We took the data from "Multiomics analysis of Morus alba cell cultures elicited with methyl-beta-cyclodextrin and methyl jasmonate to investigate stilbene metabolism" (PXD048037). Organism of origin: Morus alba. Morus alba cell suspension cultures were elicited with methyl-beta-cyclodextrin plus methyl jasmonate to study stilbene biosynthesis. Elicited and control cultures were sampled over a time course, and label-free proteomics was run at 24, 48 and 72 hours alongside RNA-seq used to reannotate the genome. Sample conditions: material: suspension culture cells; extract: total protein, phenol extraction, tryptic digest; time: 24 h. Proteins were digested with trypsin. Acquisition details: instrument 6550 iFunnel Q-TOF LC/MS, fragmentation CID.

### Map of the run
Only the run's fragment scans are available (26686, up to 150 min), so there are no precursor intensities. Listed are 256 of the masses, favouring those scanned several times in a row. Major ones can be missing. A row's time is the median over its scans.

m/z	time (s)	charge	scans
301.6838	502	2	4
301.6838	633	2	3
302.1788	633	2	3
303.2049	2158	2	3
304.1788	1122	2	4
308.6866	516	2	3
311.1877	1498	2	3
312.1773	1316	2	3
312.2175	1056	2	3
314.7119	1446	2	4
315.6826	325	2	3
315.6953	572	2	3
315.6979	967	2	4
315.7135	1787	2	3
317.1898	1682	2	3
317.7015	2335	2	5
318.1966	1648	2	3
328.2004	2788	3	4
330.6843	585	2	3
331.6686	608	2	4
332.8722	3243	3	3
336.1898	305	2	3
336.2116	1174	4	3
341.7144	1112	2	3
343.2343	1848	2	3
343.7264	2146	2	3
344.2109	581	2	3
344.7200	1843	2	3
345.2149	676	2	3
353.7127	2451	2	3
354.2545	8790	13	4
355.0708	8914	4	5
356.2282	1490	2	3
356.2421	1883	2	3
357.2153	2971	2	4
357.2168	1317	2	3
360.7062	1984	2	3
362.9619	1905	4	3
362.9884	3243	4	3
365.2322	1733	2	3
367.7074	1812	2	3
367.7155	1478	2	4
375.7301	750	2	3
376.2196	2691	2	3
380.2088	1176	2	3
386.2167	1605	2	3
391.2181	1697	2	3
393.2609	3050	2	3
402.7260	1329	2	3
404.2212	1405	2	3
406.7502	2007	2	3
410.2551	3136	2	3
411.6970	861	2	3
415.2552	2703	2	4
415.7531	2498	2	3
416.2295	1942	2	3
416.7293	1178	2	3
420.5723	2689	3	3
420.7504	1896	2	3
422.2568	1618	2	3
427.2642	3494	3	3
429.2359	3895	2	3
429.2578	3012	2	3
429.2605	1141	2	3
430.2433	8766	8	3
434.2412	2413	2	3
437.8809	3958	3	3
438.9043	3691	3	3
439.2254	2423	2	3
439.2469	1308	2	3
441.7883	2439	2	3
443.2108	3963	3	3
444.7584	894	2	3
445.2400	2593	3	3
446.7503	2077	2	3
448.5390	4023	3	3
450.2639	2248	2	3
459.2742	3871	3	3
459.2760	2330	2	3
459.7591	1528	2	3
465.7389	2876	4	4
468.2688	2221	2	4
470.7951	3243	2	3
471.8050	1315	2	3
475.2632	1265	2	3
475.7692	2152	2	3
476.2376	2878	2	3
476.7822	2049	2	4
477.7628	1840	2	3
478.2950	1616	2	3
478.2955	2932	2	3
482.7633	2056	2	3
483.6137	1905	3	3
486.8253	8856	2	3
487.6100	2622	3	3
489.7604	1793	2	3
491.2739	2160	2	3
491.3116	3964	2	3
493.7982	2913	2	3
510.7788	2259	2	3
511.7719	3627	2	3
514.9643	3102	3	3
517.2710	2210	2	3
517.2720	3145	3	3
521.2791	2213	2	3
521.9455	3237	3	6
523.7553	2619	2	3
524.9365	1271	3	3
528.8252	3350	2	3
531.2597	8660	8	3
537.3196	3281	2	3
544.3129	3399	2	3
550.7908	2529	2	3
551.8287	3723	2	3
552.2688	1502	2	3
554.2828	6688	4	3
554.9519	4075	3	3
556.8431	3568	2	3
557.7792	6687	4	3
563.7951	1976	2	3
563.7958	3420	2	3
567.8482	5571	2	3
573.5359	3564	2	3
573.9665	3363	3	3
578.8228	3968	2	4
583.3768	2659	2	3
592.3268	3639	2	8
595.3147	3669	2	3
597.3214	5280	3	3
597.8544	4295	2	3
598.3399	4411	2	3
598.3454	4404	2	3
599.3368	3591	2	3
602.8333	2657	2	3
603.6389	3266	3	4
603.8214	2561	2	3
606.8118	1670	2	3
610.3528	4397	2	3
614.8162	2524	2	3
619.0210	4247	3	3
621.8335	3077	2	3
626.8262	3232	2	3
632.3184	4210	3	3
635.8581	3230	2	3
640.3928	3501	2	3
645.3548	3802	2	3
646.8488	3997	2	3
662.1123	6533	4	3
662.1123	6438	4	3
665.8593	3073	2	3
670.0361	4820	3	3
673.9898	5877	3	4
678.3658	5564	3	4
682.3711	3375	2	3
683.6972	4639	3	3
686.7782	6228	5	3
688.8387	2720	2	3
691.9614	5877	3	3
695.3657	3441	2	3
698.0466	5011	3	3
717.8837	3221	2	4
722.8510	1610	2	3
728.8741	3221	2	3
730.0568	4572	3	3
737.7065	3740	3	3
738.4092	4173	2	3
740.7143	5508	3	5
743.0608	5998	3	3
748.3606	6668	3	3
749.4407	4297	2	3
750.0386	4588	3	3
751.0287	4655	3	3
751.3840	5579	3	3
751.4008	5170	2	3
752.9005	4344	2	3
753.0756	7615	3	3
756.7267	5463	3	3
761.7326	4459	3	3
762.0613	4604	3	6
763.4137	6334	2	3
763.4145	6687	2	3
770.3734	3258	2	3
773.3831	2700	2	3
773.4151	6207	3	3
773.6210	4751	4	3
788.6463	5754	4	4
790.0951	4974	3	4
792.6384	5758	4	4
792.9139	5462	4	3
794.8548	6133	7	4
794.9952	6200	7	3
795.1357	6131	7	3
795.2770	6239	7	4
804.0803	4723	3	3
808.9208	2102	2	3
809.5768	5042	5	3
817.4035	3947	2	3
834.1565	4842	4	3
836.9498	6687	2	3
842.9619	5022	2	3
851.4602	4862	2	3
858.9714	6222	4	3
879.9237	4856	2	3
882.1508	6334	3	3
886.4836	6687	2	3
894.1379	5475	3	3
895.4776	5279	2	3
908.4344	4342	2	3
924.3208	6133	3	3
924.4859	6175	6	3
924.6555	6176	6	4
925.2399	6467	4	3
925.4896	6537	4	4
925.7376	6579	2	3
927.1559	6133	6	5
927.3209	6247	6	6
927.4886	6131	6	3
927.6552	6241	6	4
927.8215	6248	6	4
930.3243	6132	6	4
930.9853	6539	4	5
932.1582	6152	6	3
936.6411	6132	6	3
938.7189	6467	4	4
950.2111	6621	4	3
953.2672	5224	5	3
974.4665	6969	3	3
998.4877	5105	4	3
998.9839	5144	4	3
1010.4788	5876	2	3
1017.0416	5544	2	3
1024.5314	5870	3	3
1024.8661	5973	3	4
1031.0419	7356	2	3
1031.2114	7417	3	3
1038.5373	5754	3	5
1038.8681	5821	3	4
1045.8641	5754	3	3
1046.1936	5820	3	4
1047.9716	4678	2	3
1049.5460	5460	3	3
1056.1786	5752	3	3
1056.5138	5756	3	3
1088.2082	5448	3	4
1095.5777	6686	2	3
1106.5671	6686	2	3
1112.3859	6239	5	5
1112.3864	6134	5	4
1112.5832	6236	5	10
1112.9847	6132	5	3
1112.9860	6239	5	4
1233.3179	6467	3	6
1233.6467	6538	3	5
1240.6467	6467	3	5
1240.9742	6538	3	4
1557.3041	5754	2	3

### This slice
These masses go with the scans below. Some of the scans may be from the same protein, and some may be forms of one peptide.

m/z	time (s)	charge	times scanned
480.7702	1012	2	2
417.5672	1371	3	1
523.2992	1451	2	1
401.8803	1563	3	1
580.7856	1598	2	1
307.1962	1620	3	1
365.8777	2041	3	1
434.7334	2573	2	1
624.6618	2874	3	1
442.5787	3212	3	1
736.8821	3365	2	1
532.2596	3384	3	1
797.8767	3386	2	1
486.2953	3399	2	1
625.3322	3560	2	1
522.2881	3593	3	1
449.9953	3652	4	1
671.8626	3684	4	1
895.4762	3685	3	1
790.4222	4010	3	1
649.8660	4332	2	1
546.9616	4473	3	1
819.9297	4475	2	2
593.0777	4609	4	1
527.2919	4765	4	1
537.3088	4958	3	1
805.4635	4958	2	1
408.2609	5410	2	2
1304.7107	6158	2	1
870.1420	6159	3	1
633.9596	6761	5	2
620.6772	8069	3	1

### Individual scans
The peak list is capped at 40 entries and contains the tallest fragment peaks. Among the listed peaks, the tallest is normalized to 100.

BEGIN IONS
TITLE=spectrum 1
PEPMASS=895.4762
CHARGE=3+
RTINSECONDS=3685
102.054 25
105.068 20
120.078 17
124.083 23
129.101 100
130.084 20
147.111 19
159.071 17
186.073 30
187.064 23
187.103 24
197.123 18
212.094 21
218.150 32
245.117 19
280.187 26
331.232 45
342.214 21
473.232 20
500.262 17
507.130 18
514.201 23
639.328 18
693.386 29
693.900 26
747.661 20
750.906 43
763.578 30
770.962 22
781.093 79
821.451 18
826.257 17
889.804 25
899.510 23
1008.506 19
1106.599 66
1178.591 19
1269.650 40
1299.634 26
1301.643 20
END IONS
Peptide call: TGGEKPVTISVDDGIRPNTTLSDLAK
Estimated confidence: 60%
Next best: none in contention
Explained peaks: y1+ 147.111, y2+ 218.150, y3+ 331.232, y13++ 693.386, y14++ 750.906, y21++ 1106.599, b5+ 473.232, b13+ 1299.634, b25++ 1269.650, y1-H2O+ 129.101, y1-NH3+ 130.084, parent-NH3+++ 889.804, imm E 102.054

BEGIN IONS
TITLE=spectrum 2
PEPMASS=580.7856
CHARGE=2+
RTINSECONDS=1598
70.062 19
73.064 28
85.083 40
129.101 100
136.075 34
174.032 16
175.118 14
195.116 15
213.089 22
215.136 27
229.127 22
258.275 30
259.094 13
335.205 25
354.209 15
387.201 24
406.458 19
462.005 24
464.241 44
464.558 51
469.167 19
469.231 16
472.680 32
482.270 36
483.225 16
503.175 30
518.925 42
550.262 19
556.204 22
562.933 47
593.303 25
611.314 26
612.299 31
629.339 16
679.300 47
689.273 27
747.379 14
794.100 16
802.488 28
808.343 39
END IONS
Peptide call: [-17.0265]-QLKEEYPDR
Estimated confidence: 99%
Next best: none in contention
Explained peaks: y1+ 175.118, y3+ 387.201, y4+ 550.262, y5+ 679.300, y6+ 808.343, b4+ 482.270, b5+ 611.314, b3-H2O+ 335.205, b4-H2O+ 464.241, b5-H2O+ 593.303, imm Y 136.075

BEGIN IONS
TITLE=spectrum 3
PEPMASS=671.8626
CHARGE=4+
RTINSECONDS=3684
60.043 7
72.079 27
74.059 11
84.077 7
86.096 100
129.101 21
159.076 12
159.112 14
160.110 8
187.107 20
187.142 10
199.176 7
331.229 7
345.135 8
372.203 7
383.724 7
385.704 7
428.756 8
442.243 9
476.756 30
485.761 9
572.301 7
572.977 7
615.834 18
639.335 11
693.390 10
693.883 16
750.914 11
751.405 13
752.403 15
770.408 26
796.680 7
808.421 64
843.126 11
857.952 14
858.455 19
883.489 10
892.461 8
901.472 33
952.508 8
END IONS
Peptide call: TGGEKPVTISVDDGIRPNTTLSDLAK
Estimated confidence: 90%
Next best: none in contention
Explained peaks: y1++ 74.059, y3+ 331.229, y13++ 693.390, y14++ 750.914, y15++ 808.421, y16++ 857.952, y16+++ 572.301, y17++ 901.472, b2+ 159.076, b4+ 345.135, b8+ 770.408, b8++ 385.704, b9+ 883.489, b9++ 442.243, b10++ 485.761, y1-H2O+ 129.101, y17-H2O++ 892.461, b8-H2O+ 752.403, b10-H2O+ 952.508, b10-H2O++ 476.756, int(SV-CO) 159.112, int(SV) 187.107, imm S 60.043, imm V 72.079, imm L/I 86.096, y16++ M+1 858.455

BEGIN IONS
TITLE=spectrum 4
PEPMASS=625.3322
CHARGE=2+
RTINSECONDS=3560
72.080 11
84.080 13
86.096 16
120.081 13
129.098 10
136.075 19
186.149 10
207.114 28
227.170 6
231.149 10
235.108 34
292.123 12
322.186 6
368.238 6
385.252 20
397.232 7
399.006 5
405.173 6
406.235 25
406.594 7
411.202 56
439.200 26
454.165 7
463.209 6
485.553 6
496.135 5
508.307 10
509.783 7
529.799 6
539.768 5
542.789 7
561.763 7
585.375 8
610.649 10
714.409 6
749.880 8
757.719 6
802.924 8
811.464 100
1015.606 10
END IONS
Peptide call: YAGFPETVPIR
Estimated confidence: 99%
Next best: none in contention
Explained peaks: y3+ 385.252, y5+ 585.375, y6+ 714.409, y7+ 811.464, y7++ 406.235, b2+ 235.108, b4+ 439.200, y7-H2O++ 397.232, a2+ 207.114, a4+ 411.202, imm V 72.080, imm L/I 86.096, imm F 120.081, imm Y 136.075

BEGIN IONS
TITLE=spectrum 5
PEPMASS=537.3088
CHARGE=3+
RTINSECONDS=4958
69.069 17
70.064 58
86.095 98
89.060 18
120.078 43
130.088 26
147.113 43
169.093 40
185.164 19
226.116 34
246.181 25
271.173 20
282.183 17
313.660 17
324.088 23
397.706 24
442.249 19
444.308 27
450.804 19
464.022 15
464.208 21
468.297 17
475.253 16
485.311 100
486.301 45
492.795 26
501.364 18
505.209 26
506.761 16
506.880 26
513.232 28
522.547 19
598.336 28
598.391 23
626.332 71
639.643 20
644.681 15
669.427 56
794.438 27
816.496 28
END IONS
Peptide call: PAIMGVGPAFAIPAAVK
Estimated confidence: 99%
Next best: none in contention
Explained peaks: y1+ 147.113, y2+ 246.181, y5+ 485.311, y6+ 598.391, y7+ 669.427, y8+ 816.496, y10++ 492.795, b3+ 282.183, b7+ 626.332, b9+ 794.438, y1-NH3+ 130.088, a7+ 598.336, int(GPA) 226.116, imm P 70.064, imm L/I 86.095, imm F 120.078

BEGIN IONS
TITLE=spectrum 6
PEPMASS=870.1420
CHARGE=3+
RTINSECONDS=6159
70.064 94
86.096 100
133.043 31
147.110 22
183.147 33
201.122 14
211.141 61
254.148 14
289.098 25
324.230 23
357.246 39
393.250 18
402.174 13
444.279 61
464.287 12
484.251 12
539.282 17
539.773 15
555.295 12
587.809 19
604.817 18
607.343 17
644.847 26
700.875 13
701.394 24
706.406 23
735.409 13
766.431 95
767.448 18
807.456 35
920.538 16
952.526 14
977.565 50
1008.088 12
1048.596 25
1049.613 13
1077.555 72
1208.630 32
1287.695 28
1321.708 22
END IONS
Peptide call: IPDNLPLDAGAPLLC[+57.0215]AGITVYSPLK
Estimated confidence: 99%
Next best: none in contention
Explained peaks: y1+ 147.110, y3+ 357.246, y4+ 444.279, y5+ 607.343, y6+ 706.406, y7+ 807.456, y8+ 920.538, y9+ 977.565, y10+ 1048.596, y11+ 1208.630, y11++ 604.817, y12+ 1321.708, y14++ 766.431, b2+ 211.141, b11+ 1077.555, b13+ 1287.695, a2+ 183.147, int(TV) 201.122, int(PLLC[+57.0215]A) 555.295, imm P 70.064, imm L/I 86.096, imm C(cam) 133.043

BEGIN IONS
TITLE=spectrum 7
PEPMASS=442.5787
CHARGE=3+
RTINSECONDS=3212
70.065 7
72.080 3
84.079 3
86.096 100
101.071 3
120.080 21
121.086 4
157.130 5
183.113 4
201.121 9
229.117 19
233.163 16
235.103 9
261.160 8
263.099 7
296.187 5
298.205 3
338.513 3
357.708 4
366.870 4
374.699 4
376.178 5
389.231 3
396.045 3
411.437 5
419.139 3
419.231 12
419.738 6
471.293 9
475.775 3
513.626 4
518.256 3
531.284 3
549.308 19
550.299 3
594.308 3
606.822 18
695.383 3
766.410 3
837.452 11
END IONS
Peptide call: LDFLAASHPNLK
Estimated confidence: 99%
Next best: none in contention
Explained peaks: y4+ 471.293, y6+ 695.383, y8+ 837.452, y8++ 419.231, y9++ 475.775, y10++ 549.308, y11++ 606.822, b2+ 229.117, a2+ 201.121, int(FL-CO) 233.163, int(FL) 261.160, imm P 70.065, imm K-NH3 84.079, imm L/I 86.096, imm F 120.080

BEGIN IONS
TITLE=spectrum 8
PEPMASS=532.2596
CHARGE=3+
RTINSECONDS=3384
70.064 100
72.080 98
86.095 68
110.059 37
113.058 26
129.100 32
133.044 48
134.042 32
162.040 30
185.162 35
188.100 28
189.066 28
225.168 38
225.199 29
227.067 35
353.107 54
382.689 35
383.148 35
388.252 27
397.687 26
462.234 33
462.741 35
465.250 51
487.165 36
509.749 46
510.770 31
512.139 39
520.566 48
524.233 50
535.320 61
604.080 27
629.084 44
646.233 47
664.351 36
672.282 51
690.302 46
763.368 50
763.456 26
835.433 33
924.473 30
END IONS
Peptide call: AEEDGVAC[+57.0215]VEFIAGK
Estimated confidence: 60%
Next best: none in contention
Explained peaks: y4+ 388.252, y5+ 535.320, y8++ 462.234, b7+ 672.282, imm V 72.080, imm L/I 86.095, imm C(cam) 133.044

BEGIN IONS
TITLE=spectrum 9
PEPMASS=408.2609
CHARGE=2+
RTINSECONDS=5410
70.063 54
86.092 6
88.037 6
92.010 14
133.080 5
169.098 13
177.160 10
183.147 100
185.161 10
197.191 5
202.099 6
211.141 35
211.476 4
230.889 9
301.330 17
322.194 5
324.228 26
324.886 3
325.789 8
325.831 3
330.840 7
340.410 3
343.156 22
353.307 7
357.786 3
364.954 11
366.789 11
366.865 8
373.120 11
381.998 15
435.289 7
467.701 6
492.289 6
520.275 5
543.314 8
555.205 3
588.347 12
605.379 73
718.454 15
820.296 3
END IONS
Peptide call: PILGIFR
Estimated confidence: 70%
Next best: none in contention
Explained peaks: y4+ 492.289, y5+ 605.379, y6+ 718.454, b2+ 211.141, b3+ 324.228, y5-NH3+ 588.347, a2+ 183.147, imm P 70.063

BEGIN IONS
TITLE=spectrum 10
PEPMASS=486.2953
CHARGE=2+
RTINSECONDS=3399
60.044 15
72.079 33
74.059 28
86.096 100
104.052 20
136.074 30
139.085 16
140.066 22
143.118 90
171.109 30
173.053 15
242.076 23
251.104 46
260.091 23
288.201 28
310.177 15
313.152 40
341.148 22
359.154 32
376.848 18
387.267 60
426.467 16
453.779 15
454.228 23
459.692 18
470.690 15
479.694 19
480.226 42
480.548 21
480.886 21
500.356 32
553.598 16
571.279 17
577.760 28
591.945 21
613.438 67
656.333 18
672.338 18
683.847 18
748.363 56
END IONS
Peptide call: GDSVIIVLR
Estimated confidence: 90%
Next best: none in contention
Explained peaks: y2+ 288.201, y3+ 387.267, y4+ 500.356, y5+ 613.438, b2+ 173.053, b3+ 260.091, b4+ 359.154, b3-H2O+ 242.076, b4-H2O+ 341.148, b5-H2O+ 454.228, imm S 60.044, imm V 72.079, imm L/I 86.096

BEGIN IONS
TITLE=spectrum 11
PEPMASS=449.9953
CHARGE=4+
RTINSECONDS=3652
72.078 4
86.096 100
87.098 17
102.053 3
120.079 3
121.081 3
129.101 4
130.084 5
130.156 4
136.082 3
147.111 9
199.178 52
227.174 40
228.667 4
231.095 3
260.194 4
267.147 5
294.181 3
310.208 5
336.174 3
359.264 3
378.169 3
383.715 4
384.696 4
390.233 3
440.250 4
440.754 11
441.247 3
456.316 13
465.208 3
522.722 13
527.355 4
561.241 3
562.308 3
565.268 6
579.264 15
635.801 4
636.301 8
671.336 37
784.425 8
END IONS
Peptide call: GGFKDTHADDLLAPVLK
Estimated confidence: 99%
Next best: none in contention
Explained peaks: y1+ 147.111, y2+ 260.194, y3+ 359.264, y4+ 456.316, y5+ 527.355, b9++ 465.208, b10++ 522.722, b11++ 579.264, b12++ 635.801, y1-H2O+ 129.101, y1-NH3+ 130.084, int(LL-CO) 199.178, int(LL) 227.174, imm L/I 86.096, imm F 120.079, imm L/I M+1 87.098

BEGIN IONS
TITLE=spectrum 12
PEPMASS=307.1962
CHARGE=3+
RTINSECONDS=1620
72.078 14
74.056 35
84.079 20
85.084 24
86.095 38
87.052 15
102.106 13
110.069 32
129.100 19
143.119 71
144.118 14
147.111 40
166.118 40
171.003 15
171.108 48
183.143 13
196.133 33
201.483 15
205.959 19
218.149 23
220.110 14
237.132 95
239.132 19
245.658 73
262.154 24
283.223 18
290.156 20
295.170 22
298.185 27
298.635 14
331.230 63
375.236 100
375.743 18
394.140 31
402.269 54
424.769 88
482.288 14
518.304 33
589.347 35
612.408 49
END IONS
Peptide call: AVHPIALAK
Estimated confidence: 99%
Next best: none in contention
Explained peaks: y1+ 147.111, y2+ 218.149, y3+ 331.230, y3++ 166.118, y4+ 402.269, y6+ 612.408, y7++ 375.236, y8++ 424.769, b5+ 518.304, b6+ 589.347, b6++ 295.170, y1-H2O+ 129.100, b3-H2O+ 290.156, a2+ 143.119, int(VH) 237.132, imm V 72.078, imm L/I 86.095, imm H 110.069

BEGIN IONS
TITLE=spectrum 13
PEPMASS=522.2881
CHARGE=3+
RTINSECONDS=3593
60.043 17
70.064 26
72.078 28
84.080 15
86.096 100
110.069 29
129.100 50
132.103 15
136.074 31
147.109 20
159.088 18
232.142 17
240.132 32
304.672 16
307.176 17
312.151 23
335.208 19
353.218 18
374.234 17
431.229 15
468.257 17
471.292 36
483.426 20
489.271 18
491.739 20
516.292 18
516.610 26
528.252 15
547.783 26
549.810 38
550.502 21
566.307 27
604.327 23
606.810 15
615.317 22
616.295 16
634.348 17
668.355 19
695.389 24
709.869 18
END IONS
Compared with scan 7, the neutral mass is about 239.13 Da heavier. The peaks in common include scan 7's y4+, y6+ and y11++.
Peptide call: [-17.0265]-QKLDFLAASHPNLK
Estimated confidence: 99%
Next best: none in contention
Explained peaks: y3+ 374.234, y4+ 471.292, y6+ 695.389, y11++ 606.810, b2+ 240.132, b3+ 353.218, b5+ 615.317, b10++ 547.783, b13++ 709.869, y1-H2O+ 129.100, b3-H2O+ 335.208, parent-H2O+++ 516.292, parent-NH3+++ 516.610, int(LDFL) 489.271, imm S 60.043, imm P 70.064, imm K-NH3 84.080, imm L/I 86.096, imm H 110.069

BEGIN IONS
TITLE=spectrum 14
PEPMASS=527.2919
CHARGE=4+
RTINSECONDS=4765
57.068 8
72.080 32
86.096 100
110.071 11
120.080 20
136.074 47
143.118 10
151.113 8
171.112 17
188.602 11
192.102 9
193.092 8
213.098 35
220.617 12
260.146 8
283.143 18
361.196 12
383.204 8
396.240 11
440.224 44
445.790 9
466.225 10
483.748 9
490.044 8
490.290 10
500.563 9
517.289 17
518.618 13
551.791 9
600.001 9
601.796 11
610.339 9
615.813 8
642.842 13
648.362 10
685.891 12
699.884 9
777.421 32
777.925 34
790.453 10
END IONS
Peptide call: YFGLDKPGLHVGIVGLGGLGH
Estimated confidence: 75%
Next best: none in contention
Explained peaks: y2+ 213.098, y4+ 383.204, y4++ 192.102, y5+ 440.224, y5++ 220.617, y7+ 610.339, y20+++ 648.362, b12++ 642.842, b15++ 777.421, b15+++ 518.618, a2+ 283.143, int(GL-CO) 143.118, int(GL) 171.112, imm V 72.080, imm L/I 86.096, imm H 110.071, imm F 120.080, imm Y 136.074, b15++ M+1 777.925

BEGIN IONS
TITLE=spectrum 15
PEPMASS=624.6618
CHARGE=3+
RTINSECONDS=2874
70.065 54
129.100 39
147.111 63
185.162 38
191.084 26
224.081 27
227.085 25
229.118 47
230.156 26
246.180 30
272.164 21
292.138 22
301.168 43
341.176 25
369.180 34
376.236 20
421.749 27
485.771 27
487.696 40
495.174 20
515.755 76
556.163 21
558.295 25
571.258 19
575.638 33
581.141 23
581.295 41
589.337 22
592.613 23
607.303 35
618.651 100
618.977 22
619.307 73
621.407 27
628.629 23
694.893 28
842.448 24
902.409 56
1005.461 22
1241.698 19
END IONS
Peptide call: MSQHFASLKPGDVVEVK
Estimated confidence: 90%
Next best: none in contention
Explained peaks: y1+ 147.111, y2+ 246.180, y8+ 842.448, y9++ 485.771, y12+ 1241.698, y13++ 694.893, b8+ 902.409, b9++ 515.755, y1-H2O+ 129.100, a2+ 191.084, parent-H2O+++ 618.651, parent-NH3+++ 618.977, imm P 70.065

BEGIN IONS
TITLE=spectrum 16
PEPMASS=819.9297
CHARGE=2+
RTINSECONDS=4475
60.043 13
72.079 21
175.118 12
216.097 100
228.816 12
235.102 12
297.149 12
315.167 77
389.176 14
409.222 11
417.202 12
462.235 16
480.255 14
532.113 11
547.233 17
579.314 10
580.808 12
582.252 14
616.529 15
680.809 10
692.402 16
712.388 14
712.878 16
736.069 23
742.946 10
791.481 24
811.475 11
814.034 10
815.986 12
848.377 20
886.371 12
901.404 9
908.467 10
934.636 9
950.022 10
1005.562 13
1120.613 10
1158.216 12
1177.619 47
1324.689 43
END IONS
Peptide call: TNVFGDDVVIVAAYR
Estimated confidence: 99%
Next best: none in contention
Explained peaks: y1+ 175.118, y3+ 409.222, y4+ 480.255, y5+ 579.314, y6+ 692.402, y7+ 791.481, y9+ 1005.562, y10+ 1120.613, y11+ 1177.619, y12+ 1324.689, y13++ 712.388, b2+ 216.097, b3+ 315.167, b4+ 462.235, b8+ 848.377, y11-NH3++ 580.808, imm V 72.079

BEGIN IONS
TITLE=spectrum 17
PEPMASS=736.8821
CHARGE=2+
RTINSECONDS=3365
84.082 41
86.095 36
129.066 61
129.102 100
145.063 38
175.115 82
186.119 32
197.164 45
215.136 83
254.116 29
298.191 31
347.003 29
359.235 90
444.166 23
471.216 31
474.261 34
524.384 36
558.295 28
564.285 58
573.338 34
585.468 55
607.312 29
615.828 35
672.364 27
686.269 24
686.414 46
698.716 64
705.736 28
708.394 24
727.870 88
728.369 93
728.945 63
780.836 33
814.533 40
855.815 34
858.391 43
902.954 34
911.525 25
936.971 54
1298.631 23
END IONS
Peptide call: unknown

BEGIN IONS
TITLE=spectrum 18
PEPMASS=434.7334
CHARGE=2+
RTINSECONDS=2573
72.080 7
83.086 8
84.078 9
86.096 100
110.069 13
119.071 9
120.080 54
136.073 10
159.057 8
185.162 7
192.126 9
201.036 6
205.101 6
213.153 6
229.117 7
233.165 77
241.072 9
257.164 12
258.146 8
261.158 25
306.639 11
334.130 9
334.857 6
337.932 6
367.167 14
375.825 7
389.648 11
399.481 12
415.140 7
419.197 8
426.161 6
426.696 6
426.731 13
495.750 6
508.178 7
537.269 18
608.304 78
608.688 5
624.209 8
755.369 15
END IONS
Peptide call: LFADFQK
Estimated confidence: 90%
Next best: none in contention
Explained peaks: y4+ 537.269, y5+ 608.304, y6+ 755.369, b2+ 261.158, y2-NH3+ 258.146, a2+ 233.165, imm L/I 86.096, imm F 120.080

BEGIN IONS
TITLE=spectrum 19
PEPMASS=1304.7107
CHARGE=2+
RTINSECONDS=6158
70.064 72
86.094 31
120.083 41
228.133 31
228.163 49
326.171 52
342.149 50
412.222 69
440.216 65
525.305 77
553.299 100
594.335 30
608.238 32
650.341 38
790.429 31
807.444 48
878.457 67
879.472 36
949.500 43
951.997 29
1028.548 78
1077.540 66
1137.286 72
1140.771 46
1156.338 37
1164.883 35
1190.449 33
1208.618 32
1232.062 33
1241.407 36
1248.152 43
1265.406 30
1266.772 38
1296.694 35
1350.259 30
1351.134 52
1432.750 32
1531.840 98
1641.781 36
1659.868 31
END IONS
Same neutral mass as scan 6, at another charge and at about the same time. Recurring here: that scan's b11+, y7+ and y11+.
Peptide call: IPDNLPLDAGAPLLC[+57.0215]AGITVYSPLK
Estimated confidence: 90%
Next best: none in contention
Explained peaks: y7+ 807.444, y11+ 1208.618, y14+ 1531.840, y16+ 1659.868, y20++ 1028.548, y24++ 1248.152, b3+ 326.171, b4+ 440.216, b5+ 553.299, b6+ 650.341, b8+ 878.457, b9+ 949.500, b11+ 1077.540, y7-NH3+ 790.429, int(NL) 228.133, imm P 70.064, imm L/I 86.094

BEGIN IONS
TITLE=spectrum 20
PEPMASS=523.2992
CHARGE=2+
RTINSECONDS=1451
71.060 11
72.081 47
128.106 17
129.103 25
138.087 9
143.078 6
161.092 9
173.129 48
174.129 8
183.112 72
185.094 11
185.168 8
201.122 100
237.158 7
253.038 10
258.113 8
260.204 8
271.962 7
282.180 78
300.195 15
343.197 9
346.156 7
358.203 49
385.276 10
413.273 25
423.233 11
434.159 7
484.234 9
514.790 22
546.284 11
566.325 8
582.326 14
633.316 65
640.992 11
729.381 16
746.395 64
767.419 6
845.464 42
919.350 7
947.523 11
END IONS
Peptide call: VTVISTSPNK
Estimated confidence: 99%
Next best: none in contention
Explained peaks: y3+ 358.203, y5+ 546.284, y6+ 633.316, y7+ 746.395, y8+ 845.464, y8++ 423.233, b2+ 201.122, b3+ 300.195, b4+ 413.273, y1-H2O+ 129.103, y7-NH3+ 729.381, b2-H2O+ 183.112, b3-H2O+ 282.180, b8-H2O+ 767.419, a2+ 173.129, a4+ 385.276, parent-NH3++ 514.790, imm V 72.081

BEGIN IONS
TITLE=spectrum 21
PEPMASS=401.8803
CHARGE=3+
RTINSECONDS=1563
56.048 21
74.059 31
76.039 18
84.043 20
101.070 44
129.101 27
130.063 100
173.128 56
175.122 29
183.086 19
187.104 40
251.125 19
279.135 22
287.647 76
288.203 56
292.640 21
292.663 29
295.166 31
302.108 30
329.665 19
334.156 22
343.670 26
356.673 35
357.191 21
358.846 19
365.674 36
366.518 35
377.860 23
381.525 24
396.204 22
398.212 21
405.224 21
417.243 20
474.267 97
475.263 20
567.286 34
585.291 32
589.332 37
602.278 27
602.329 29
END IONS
Peptide call: AKDWTQGELR
Estimated confidence: 90%
Next best: none in contention
Explained peaks: y1+ 175.122, y2+ 288.203, y3+ 417.243, y4+ 474.267, y5+ 602.329, b4++ 251.125, b6++ 365.674, y5-NH3+ 585.291, y5-H2O++ 292.663, b5-H2O++ 292.640, b6-H2O++ 356.673, parent-NH3+++ 396.204, imm T 74.059, imm E-H2O 84.043, imm Q 101.070

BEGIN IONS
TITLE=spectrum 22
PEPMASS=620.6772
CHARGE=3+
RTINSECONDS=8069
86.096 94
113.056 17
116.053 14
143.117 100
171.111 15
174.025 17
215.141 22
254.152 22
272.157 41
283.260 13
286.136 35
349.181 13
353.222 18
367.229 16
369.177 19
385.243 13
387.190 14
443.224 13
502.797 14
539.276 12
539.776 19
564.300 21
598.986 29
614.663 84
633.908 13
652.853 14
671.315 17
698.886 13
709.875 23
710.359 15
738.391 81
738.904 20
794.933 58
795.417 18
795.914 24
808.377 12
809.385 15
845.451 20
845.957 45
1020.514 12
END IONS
Peptide call: GLTLGDLIGVLHDFFSR
Estimated confidence: 99%
Next best: none in contention
Explained peaks: y5+ 671.315, y6+ 808.377, y8+ 1020.514, y9++ 539.276, y12++ 709.875, y13++ 738.391, y14++ 794.933, y15++ 845.451, b2+ 171.111, b3+ 272.157, b4+ 385.243, b13++ 652.853, b3-H2O+ 254.152, b4-H2O+ 367.229, a2+ 143.117, parent-H2O+++ 614.663, int(TLGD) 387.190, imm L/I 86.096

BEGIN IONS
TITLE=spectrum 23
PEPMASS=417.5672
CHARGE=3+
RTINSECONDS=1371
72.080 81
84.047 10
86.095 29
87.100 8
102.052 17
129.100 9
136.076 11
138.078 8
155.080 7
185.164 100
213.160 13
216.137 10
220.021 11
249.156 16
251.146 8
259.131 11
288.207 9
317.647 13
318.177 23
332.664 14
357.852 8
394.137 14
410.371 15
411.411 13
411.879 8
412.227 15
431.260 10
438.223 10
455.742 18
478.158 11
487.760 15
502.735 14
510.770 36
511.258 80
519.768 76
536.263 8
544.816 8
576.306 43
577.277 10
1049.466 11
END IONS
Peptide call: VIQDNHIINGK
Estimated confidence: 99%
Next best: none in contention
Explained peaks: y3+ 318.177, y4+ 431.260, y4++ 216.137, y8++ 455.742, y9++ 519.768, y10++ 576.306, b2+ 213.160, y9-H2O++ 510.770, y9-NH3++ 511.258, a2+ 185.164, imm V 72.080, imm L/I 86.095

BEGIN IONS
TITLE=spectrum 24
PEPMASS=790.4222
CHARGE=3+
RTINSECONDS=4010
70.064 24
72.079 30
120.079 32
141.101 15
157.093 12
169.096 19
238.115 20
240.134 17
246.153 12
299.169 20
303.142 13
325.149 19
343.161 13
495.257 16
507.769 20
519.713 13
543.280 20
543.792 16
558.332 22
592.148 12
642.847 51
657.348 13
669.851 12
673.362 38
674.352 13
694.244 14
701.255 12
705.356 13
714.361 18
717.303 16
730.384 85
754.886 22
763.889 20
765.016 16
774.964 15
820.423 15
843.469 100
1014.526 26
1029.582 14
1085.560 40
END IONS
Peptide call: APAVDKDAFVAPSASVIGDVQVGR
Estimated confidence: 90%
Next best: none in contention
Explained peaks: y5+ 558.332, y6+ 673.362, y7+ 730.384, y8+ 843.469, y13++ 642.847, b2+ 169.096, b3+ 240.134, b10+ 1014.526, b10++ 507.769, b11+ 1085.560, b11++ 543.280, b15++ 714.361, b16++ 763.889, y14-NH3++ 669.851, b15-H2O++ 705.356, b16-H2O++ 754.886, a2+ 141.101, int(DVQ) 343.161, imm P 70.064, imm V 72.079, imm F 120.079

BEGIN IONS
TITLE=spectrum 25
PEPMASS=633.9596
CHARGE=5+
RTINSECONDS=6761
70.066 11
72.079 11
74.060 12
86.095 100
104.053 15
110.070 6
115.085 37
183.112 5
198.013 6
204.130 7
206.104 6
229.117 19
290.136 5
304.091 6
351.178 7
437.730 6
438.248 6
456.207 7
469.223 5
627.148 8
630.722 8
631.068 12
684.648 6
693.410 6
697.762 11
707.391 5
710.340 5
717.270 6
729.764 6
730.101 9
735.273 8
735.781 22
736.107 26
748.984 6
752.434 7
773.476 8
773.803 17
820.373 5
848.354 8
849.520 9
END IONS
Peptide call: AAMGTMDGIIDTVSAVHPLLPLIGLLKPHGK
Estimated confidence: 90%
Next best: none in contention
Explained peaks: y1++ 74.060, y2+ 204.130, y4+ 438.248, y8+ 849.520, y18+++ 630.722, y21+++ 735.781, y22+++ 773.476, b8+ 735.273, b9+ 848.354, b8-H2O+ 717.270, a2+ 115.085, int(ID) 229.117, imm P 70.066, imm V 72.079, imm L/I 86.095, imm M 104.053, imm H 110.070

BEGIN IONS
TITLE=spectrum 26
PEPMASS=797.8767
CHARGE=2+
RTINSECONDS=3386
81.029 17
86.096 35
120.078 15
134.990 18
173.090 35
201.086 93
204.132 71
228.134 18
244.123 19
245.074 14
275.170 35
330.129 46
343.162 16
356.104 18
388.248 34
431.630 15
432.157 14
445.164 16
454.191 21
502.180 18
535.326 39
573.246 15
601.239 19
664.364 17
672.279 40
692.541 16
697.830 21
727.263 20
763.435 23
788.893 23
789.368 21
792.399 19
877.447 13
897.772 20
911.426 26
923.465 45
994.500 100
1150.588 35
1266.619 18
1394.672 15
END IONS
Peptide call: AEEDGVAC[+57.0215]VEFIAGK
Estimated confidence: 99%
Next best: none in contention
Explained peaks: y2+ 204.132, y3+ 275.170, y4+ 388.248, y5+ 535.326, y6+ 664.364, y7+ 763.435, y8+ 923.465, y9+ 994.500, y11+ 1150.588, y13+ 1394.672, y13++ 697.830, b2+ 201.086, b3+ 330.129, b4+ 445.164, b5+ 502.180, b6+ 601.239, b7+ 672.279, a2+ 173.090, a6+ 573.246, parent-NH3++ 789.368, int(GVA) 228.134, int(ED) 245.074, int(DGVA) 343.162, imm L/I 86.096, imm F 120.078

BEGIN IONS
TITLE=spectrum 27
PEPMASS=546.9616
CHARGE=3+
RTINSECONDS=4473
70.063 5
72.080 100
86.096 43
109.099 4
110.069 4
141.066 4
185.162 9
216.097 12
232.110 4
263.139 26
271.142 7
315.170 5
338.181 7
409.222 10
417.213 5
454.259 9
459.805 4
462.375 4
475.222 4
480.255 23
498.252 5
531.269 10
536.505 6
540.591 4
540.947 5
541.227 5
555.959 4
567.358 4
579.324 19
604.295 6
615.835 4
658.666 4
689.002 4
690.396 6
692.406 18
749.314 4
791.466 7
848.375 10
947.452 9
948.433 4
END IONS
The same neutral mass as scan 16, at another charge and at about the same time. The peaks in common include that scan's b2+, b3+, b8+, y3+, y4+, y5+, y6+ and y7+.
Peptide call: TNVFGDDVVIVAAYR
Estimated confidence: 90%
Next best: none in contention
Explained peaks: y2+ 338.181, y3+ 409.222, y4+ 480.255, y5+ 579.324, y6+ 692.406, y7+ 791.466, b2+ 216.097, b3+ 315.170, b7+ 749.314, b8+ 848.375, b9+ 947.452, parent-H2O+++ 540.947, imm V 72.080, imm L/I 86.096

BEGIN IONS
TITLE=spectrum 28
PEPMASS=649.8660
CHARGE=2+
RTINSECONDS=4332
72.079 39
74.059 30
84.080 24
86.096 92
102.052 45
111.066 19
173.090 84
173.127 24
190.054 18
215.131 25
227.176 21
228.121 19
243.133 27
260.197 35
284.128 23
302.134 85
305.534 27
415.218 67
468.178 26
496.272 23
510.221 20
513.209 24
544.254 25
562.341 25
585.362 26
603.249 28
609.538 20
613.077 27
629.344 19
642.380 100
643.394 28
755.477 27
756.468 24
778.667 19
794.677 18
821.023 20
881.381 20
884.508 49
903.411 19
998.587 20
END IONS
Peptide call: TAEIELGPLDLK
Estimated confidence: 99%
Next best: none in contention
Explained peaks: y2+ 260.197, y5+ 585.362, y6+ 642.380, y7+ 755.477, y8+ 884.508, b2+ 173.090, b3+ 302.134, b4+ 415.218, b5+ 544.254, b3-H2O+ 284.128, a1+ 74.059, int(EI) 243.133, imm K-NH3 84.080, imm L/I 86.096

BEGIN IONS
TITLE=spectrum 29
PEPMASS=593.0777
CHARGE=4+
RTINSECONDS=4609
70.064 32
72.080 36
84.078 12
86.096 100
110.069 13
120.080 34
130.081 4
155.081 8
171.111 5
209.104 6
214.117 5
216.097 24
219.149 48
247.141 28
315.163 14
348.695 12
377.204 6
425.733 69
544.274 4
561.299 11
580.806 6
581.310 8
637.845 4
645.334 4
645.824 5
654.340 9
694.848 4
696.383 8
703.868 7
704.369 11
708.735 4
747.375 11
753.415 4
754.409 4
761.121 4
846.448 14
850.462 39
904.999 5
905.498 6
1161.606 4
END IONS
Peptide call: FATNVPGVYAIGDVIPGPMLAHK isolated at M+2
Estimated confidence: 55%
Next best: none in contention
Explained peaks: y6+ 696.383, y6++ 348.695, y7+ 753.415, y7++ 377.204, y8+ 850.462, y8++ 425.733, y11-NH3++ 580.806, int(PG) 155.081, int(IG) 171.111, int(AH) 209.104, int(NV) 214.117, int(TN) 216.097, int(TNV) 315.163, imm P 70.064, imm V 72.080, imm L/I 86.096, imm H 110.069, imm F 120.080, y11-NH3++ M+1 581.310

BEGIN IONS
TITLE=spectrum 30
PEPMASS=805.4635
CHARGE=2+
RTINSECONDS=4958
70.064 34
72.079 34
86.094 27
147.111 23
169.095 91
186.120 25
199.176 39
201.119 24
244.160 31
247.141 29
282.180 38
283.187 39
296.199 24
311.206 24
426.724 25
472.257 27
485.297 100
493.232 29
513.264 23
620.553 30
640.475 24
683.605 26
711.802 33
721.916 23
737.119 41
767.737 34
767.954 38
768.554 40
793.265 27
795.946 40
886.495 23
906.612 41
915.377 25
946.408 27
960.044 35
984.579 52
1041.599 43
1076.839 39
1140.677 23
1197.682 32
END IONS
Peptide call: PAIMGVGPAFAIPAAVK
Estimated confidence: 90%
Next best: none in contention
Explained peaks: y1+ 147.111, y5+ 485.297, y10+ 984.579, y11+ 1041.599, y12+ 1140.677, y13+ 1197.682, b2+ 169.095, b3+ 282.180, imm P 70.064, imm V 72.079, imm L/I 86.094

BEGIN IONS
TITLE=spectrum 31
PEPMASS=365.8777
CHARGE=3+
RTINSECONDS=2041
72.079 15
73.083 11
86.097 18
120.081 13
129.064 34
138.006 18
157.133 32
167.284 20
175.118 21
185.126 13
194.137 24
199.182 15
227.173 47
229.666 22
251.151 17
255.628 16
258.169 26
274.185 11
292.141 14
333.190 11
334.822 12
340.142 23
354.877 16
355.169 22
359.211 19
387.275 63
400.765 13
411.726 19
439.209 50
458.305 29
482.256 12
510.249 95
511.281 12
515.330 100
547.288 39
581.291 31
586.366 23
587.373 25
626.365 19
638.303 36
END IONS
Peptide call: HAMVAAGALVR
Estimated confidence: 99%
Next best: none in contention
Explained peaks: y1+ 175.118, y2+ 274.185, y3+ 387.275, y3++ 194.137, y4+ 458.305, y5+ 515.330, y5++ 258.169, y6+ 586.366, b3+ 340.142, b4+ 439.209, b5+ 510.249, b5++ 255.628, b6+ 581.291, b7+ 638.303, b9++ 411.726, a5+ 482.256, int(AG) 129.064, int(AL-CO) 157.133, int(AL) 185.126, imm V 72.079, imm L/I 86.097

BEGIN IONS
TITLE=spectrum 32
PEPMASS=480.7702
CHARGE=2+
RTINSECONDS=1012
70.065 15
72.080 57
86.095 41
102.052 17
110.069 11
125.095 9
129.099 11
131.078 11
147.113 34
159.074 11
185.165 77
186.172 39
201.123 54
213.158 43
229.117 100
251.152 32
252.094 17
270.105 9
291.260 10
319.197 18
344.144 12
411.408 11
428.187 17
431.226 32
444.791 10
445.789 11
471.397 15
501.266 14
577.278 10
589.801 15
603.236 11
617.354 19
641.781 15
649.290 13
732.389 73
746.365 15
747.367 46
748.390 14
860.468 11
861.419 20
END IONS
Peptide call: unidentified

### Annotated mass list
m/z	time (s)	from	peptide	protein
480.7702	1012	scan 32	unassigned	-
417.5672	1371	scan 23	VIQDNHIINGK	Nuclear polyadenylated RNA-binding protein 4 (W9SBD2)
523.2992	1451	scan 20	VTVISTSPNK	mannitol dehydrogenase (W9R066)
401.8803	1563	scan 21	AKDWTQGELR	NADH-cytochrome b5 reductase (W9QFK6)
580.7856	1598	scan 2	[-17.0265]-QLKEEYPDR	dihydropyrimidine dehydrogenase (NADP(+)) (W9RAZ6)
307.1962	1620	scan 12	AVHPIALAK	dihydropyrimidine dehydrogenase (NADP(+)) (W9RAZ6)
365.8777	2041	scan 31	HAMVAAGALVR	Gamma carbonic anhydrase 1 (W9SCY1)
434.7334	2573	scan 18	LFADFQK	Aspartate aminotransferase (W9RZ69)
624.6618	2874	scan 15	MSQHFASLKPGDVVEVK	NADH-cytochrome b5 reductase (W9QFK6)
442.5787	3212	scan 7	LDFLAASHPNLK	NADH-cytochrome b5 reductase (W9QFK6)
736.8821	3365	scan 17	unassigned	-
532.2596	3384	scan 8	AEEDGVAC[+57.0215]VEFIAGK (uncertain)	Dihydrolipoyl dehydrogenase (W9R882), if the peptide is right
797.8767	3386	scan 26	AEEDGVAC[+57.0215]VEFIAGK	Dihydrolipoyl dehydrogenase (W9R882)
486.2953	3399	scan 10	GDSVIIVLR	snRNP core protein D2 (W9R3N9)
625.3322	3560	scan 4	YAGFPETVPIR	acetyl-CoA C-acyltransferase (W9RJR4)
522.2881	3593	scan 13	[-17.0265]-QKLDFLAASHPNLK	NADH-cytochrome b5 reductase (W9QFK6)
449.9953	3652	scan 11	GGFKDTHADDLLAPVLK	acetyl-CoA C-acyltransferase (W9RJR4)
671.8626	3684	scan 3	TGGEKPVTISVDDGIRPNTTLSDLAK	acetyl-CoA C-acyltransferase (W9RJR4)
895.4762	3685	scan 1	TGGEKPVTISVDDGIRPNTTLSDLAK (uncertain)	acetyl-CoA C-acyltransferase (W9RJR4), if the peptide is right
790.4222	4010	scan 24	APAVDKDAFVAPSASVIGDVQVGR	Gamma carbonic anhydrase 1 (W9SCY1)
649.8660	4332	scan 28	TAEIELGPLDLK	Glucosidase II subunit alpha (W9R074)
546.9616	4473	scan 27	TNVFGDDVVIVAAYR	acetyl-CoA C-acyltransferase (W9RJR4)
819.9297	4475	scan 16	TNVFGDDVVIVAAYR	acetyl-CoA C-acyltransferase (W9RJR4)
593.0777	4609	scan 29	FATNVPGVYAIGDVIPGPMLAHK isolated at M+2 (uncertain)	Dihydrolipoyl dehydrogenase (W9R882), if the peptide is right
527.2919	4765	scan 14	YFGLDKPGLHVGIVGLGGLGH (uncertain)	mannitol dehydrogenase (W9R066), if the peptide is right
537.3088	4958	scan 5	PAIMGVGPAFAIPAAVK	acetyl-CoA C-acyltransferase (W9RJR4)
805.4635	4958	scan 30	PAIMGVGPAFAIPAAVK	acetyl-CoA C-acyltransferase (W9RJR4)
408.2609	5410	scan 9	PILGIFR (uncertain)	acetyl-CoA C-acyltransferase (W9RJR4), if the peptide is right
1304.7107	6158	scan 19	IPDNLPLDAGAPLLC[+57.0215]AGITVYSPLK	mannitol dehydrogenase (W9R066)
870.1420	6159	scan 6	IPDNLPLDAGAPLLC[+57.0215]AGITVYSPLK	mannitol dehydrogenase (W9R066)
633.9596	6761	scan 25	AAMGTMDGIIDTVSAVHPLLPLIGLLKPHGK	mannitol dehydrogenase (W9R066)
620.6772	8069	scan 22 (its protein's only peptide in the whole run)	GLTLGDLIGVLHDFFSR	phenylalanine--tRNA ligase (W9RY38) (rests on one peptide)

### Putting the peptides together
- Scans 2 and 12: 2 peptides of dihydropyrimidine dehydrogenase (NADP(+)) (L484_019329, W9RAZ6, Morus notabilis). These scans cover residues 143-151 and 284-292 of its 423 residues.
- Scans 3, 4, 5, 11, 16, 27 and 30: 5 peptides of acetyl-CoA C-acyltransferase (L484_017921, W9RJR4, Morus notabilis). These scans cover residues 47-61, 70-86, 124-134, 252-277 and 332-348 of its 464 residues. Scans 1 and 9 may belong here too.
- Scans 6, 19, 20 and 25: 3 peptides of mannitol dehydrogenase (L484_002334, W9R066, Morus notabilis). These scans cover residues 152-176, 210-219 and 243-273 of its 364 residues. Scan 14 may belong here too.
- Scans 7, 13, 15 and 21: 4 peptides of NADH-cytochrome b5 reductase (L484_005844, W9QFK6, Morus notabilis). These scans cover residues 175-191, 252-265 and 319-328 of its 344 residues.
- Scans 24 and 31: 2 peptides of Gamma carbonic anhydrase 1 (L484_026755, W9SCY1, Morus notabilis). These scans cover residues 52-75 and 160-170 of its 271 residues.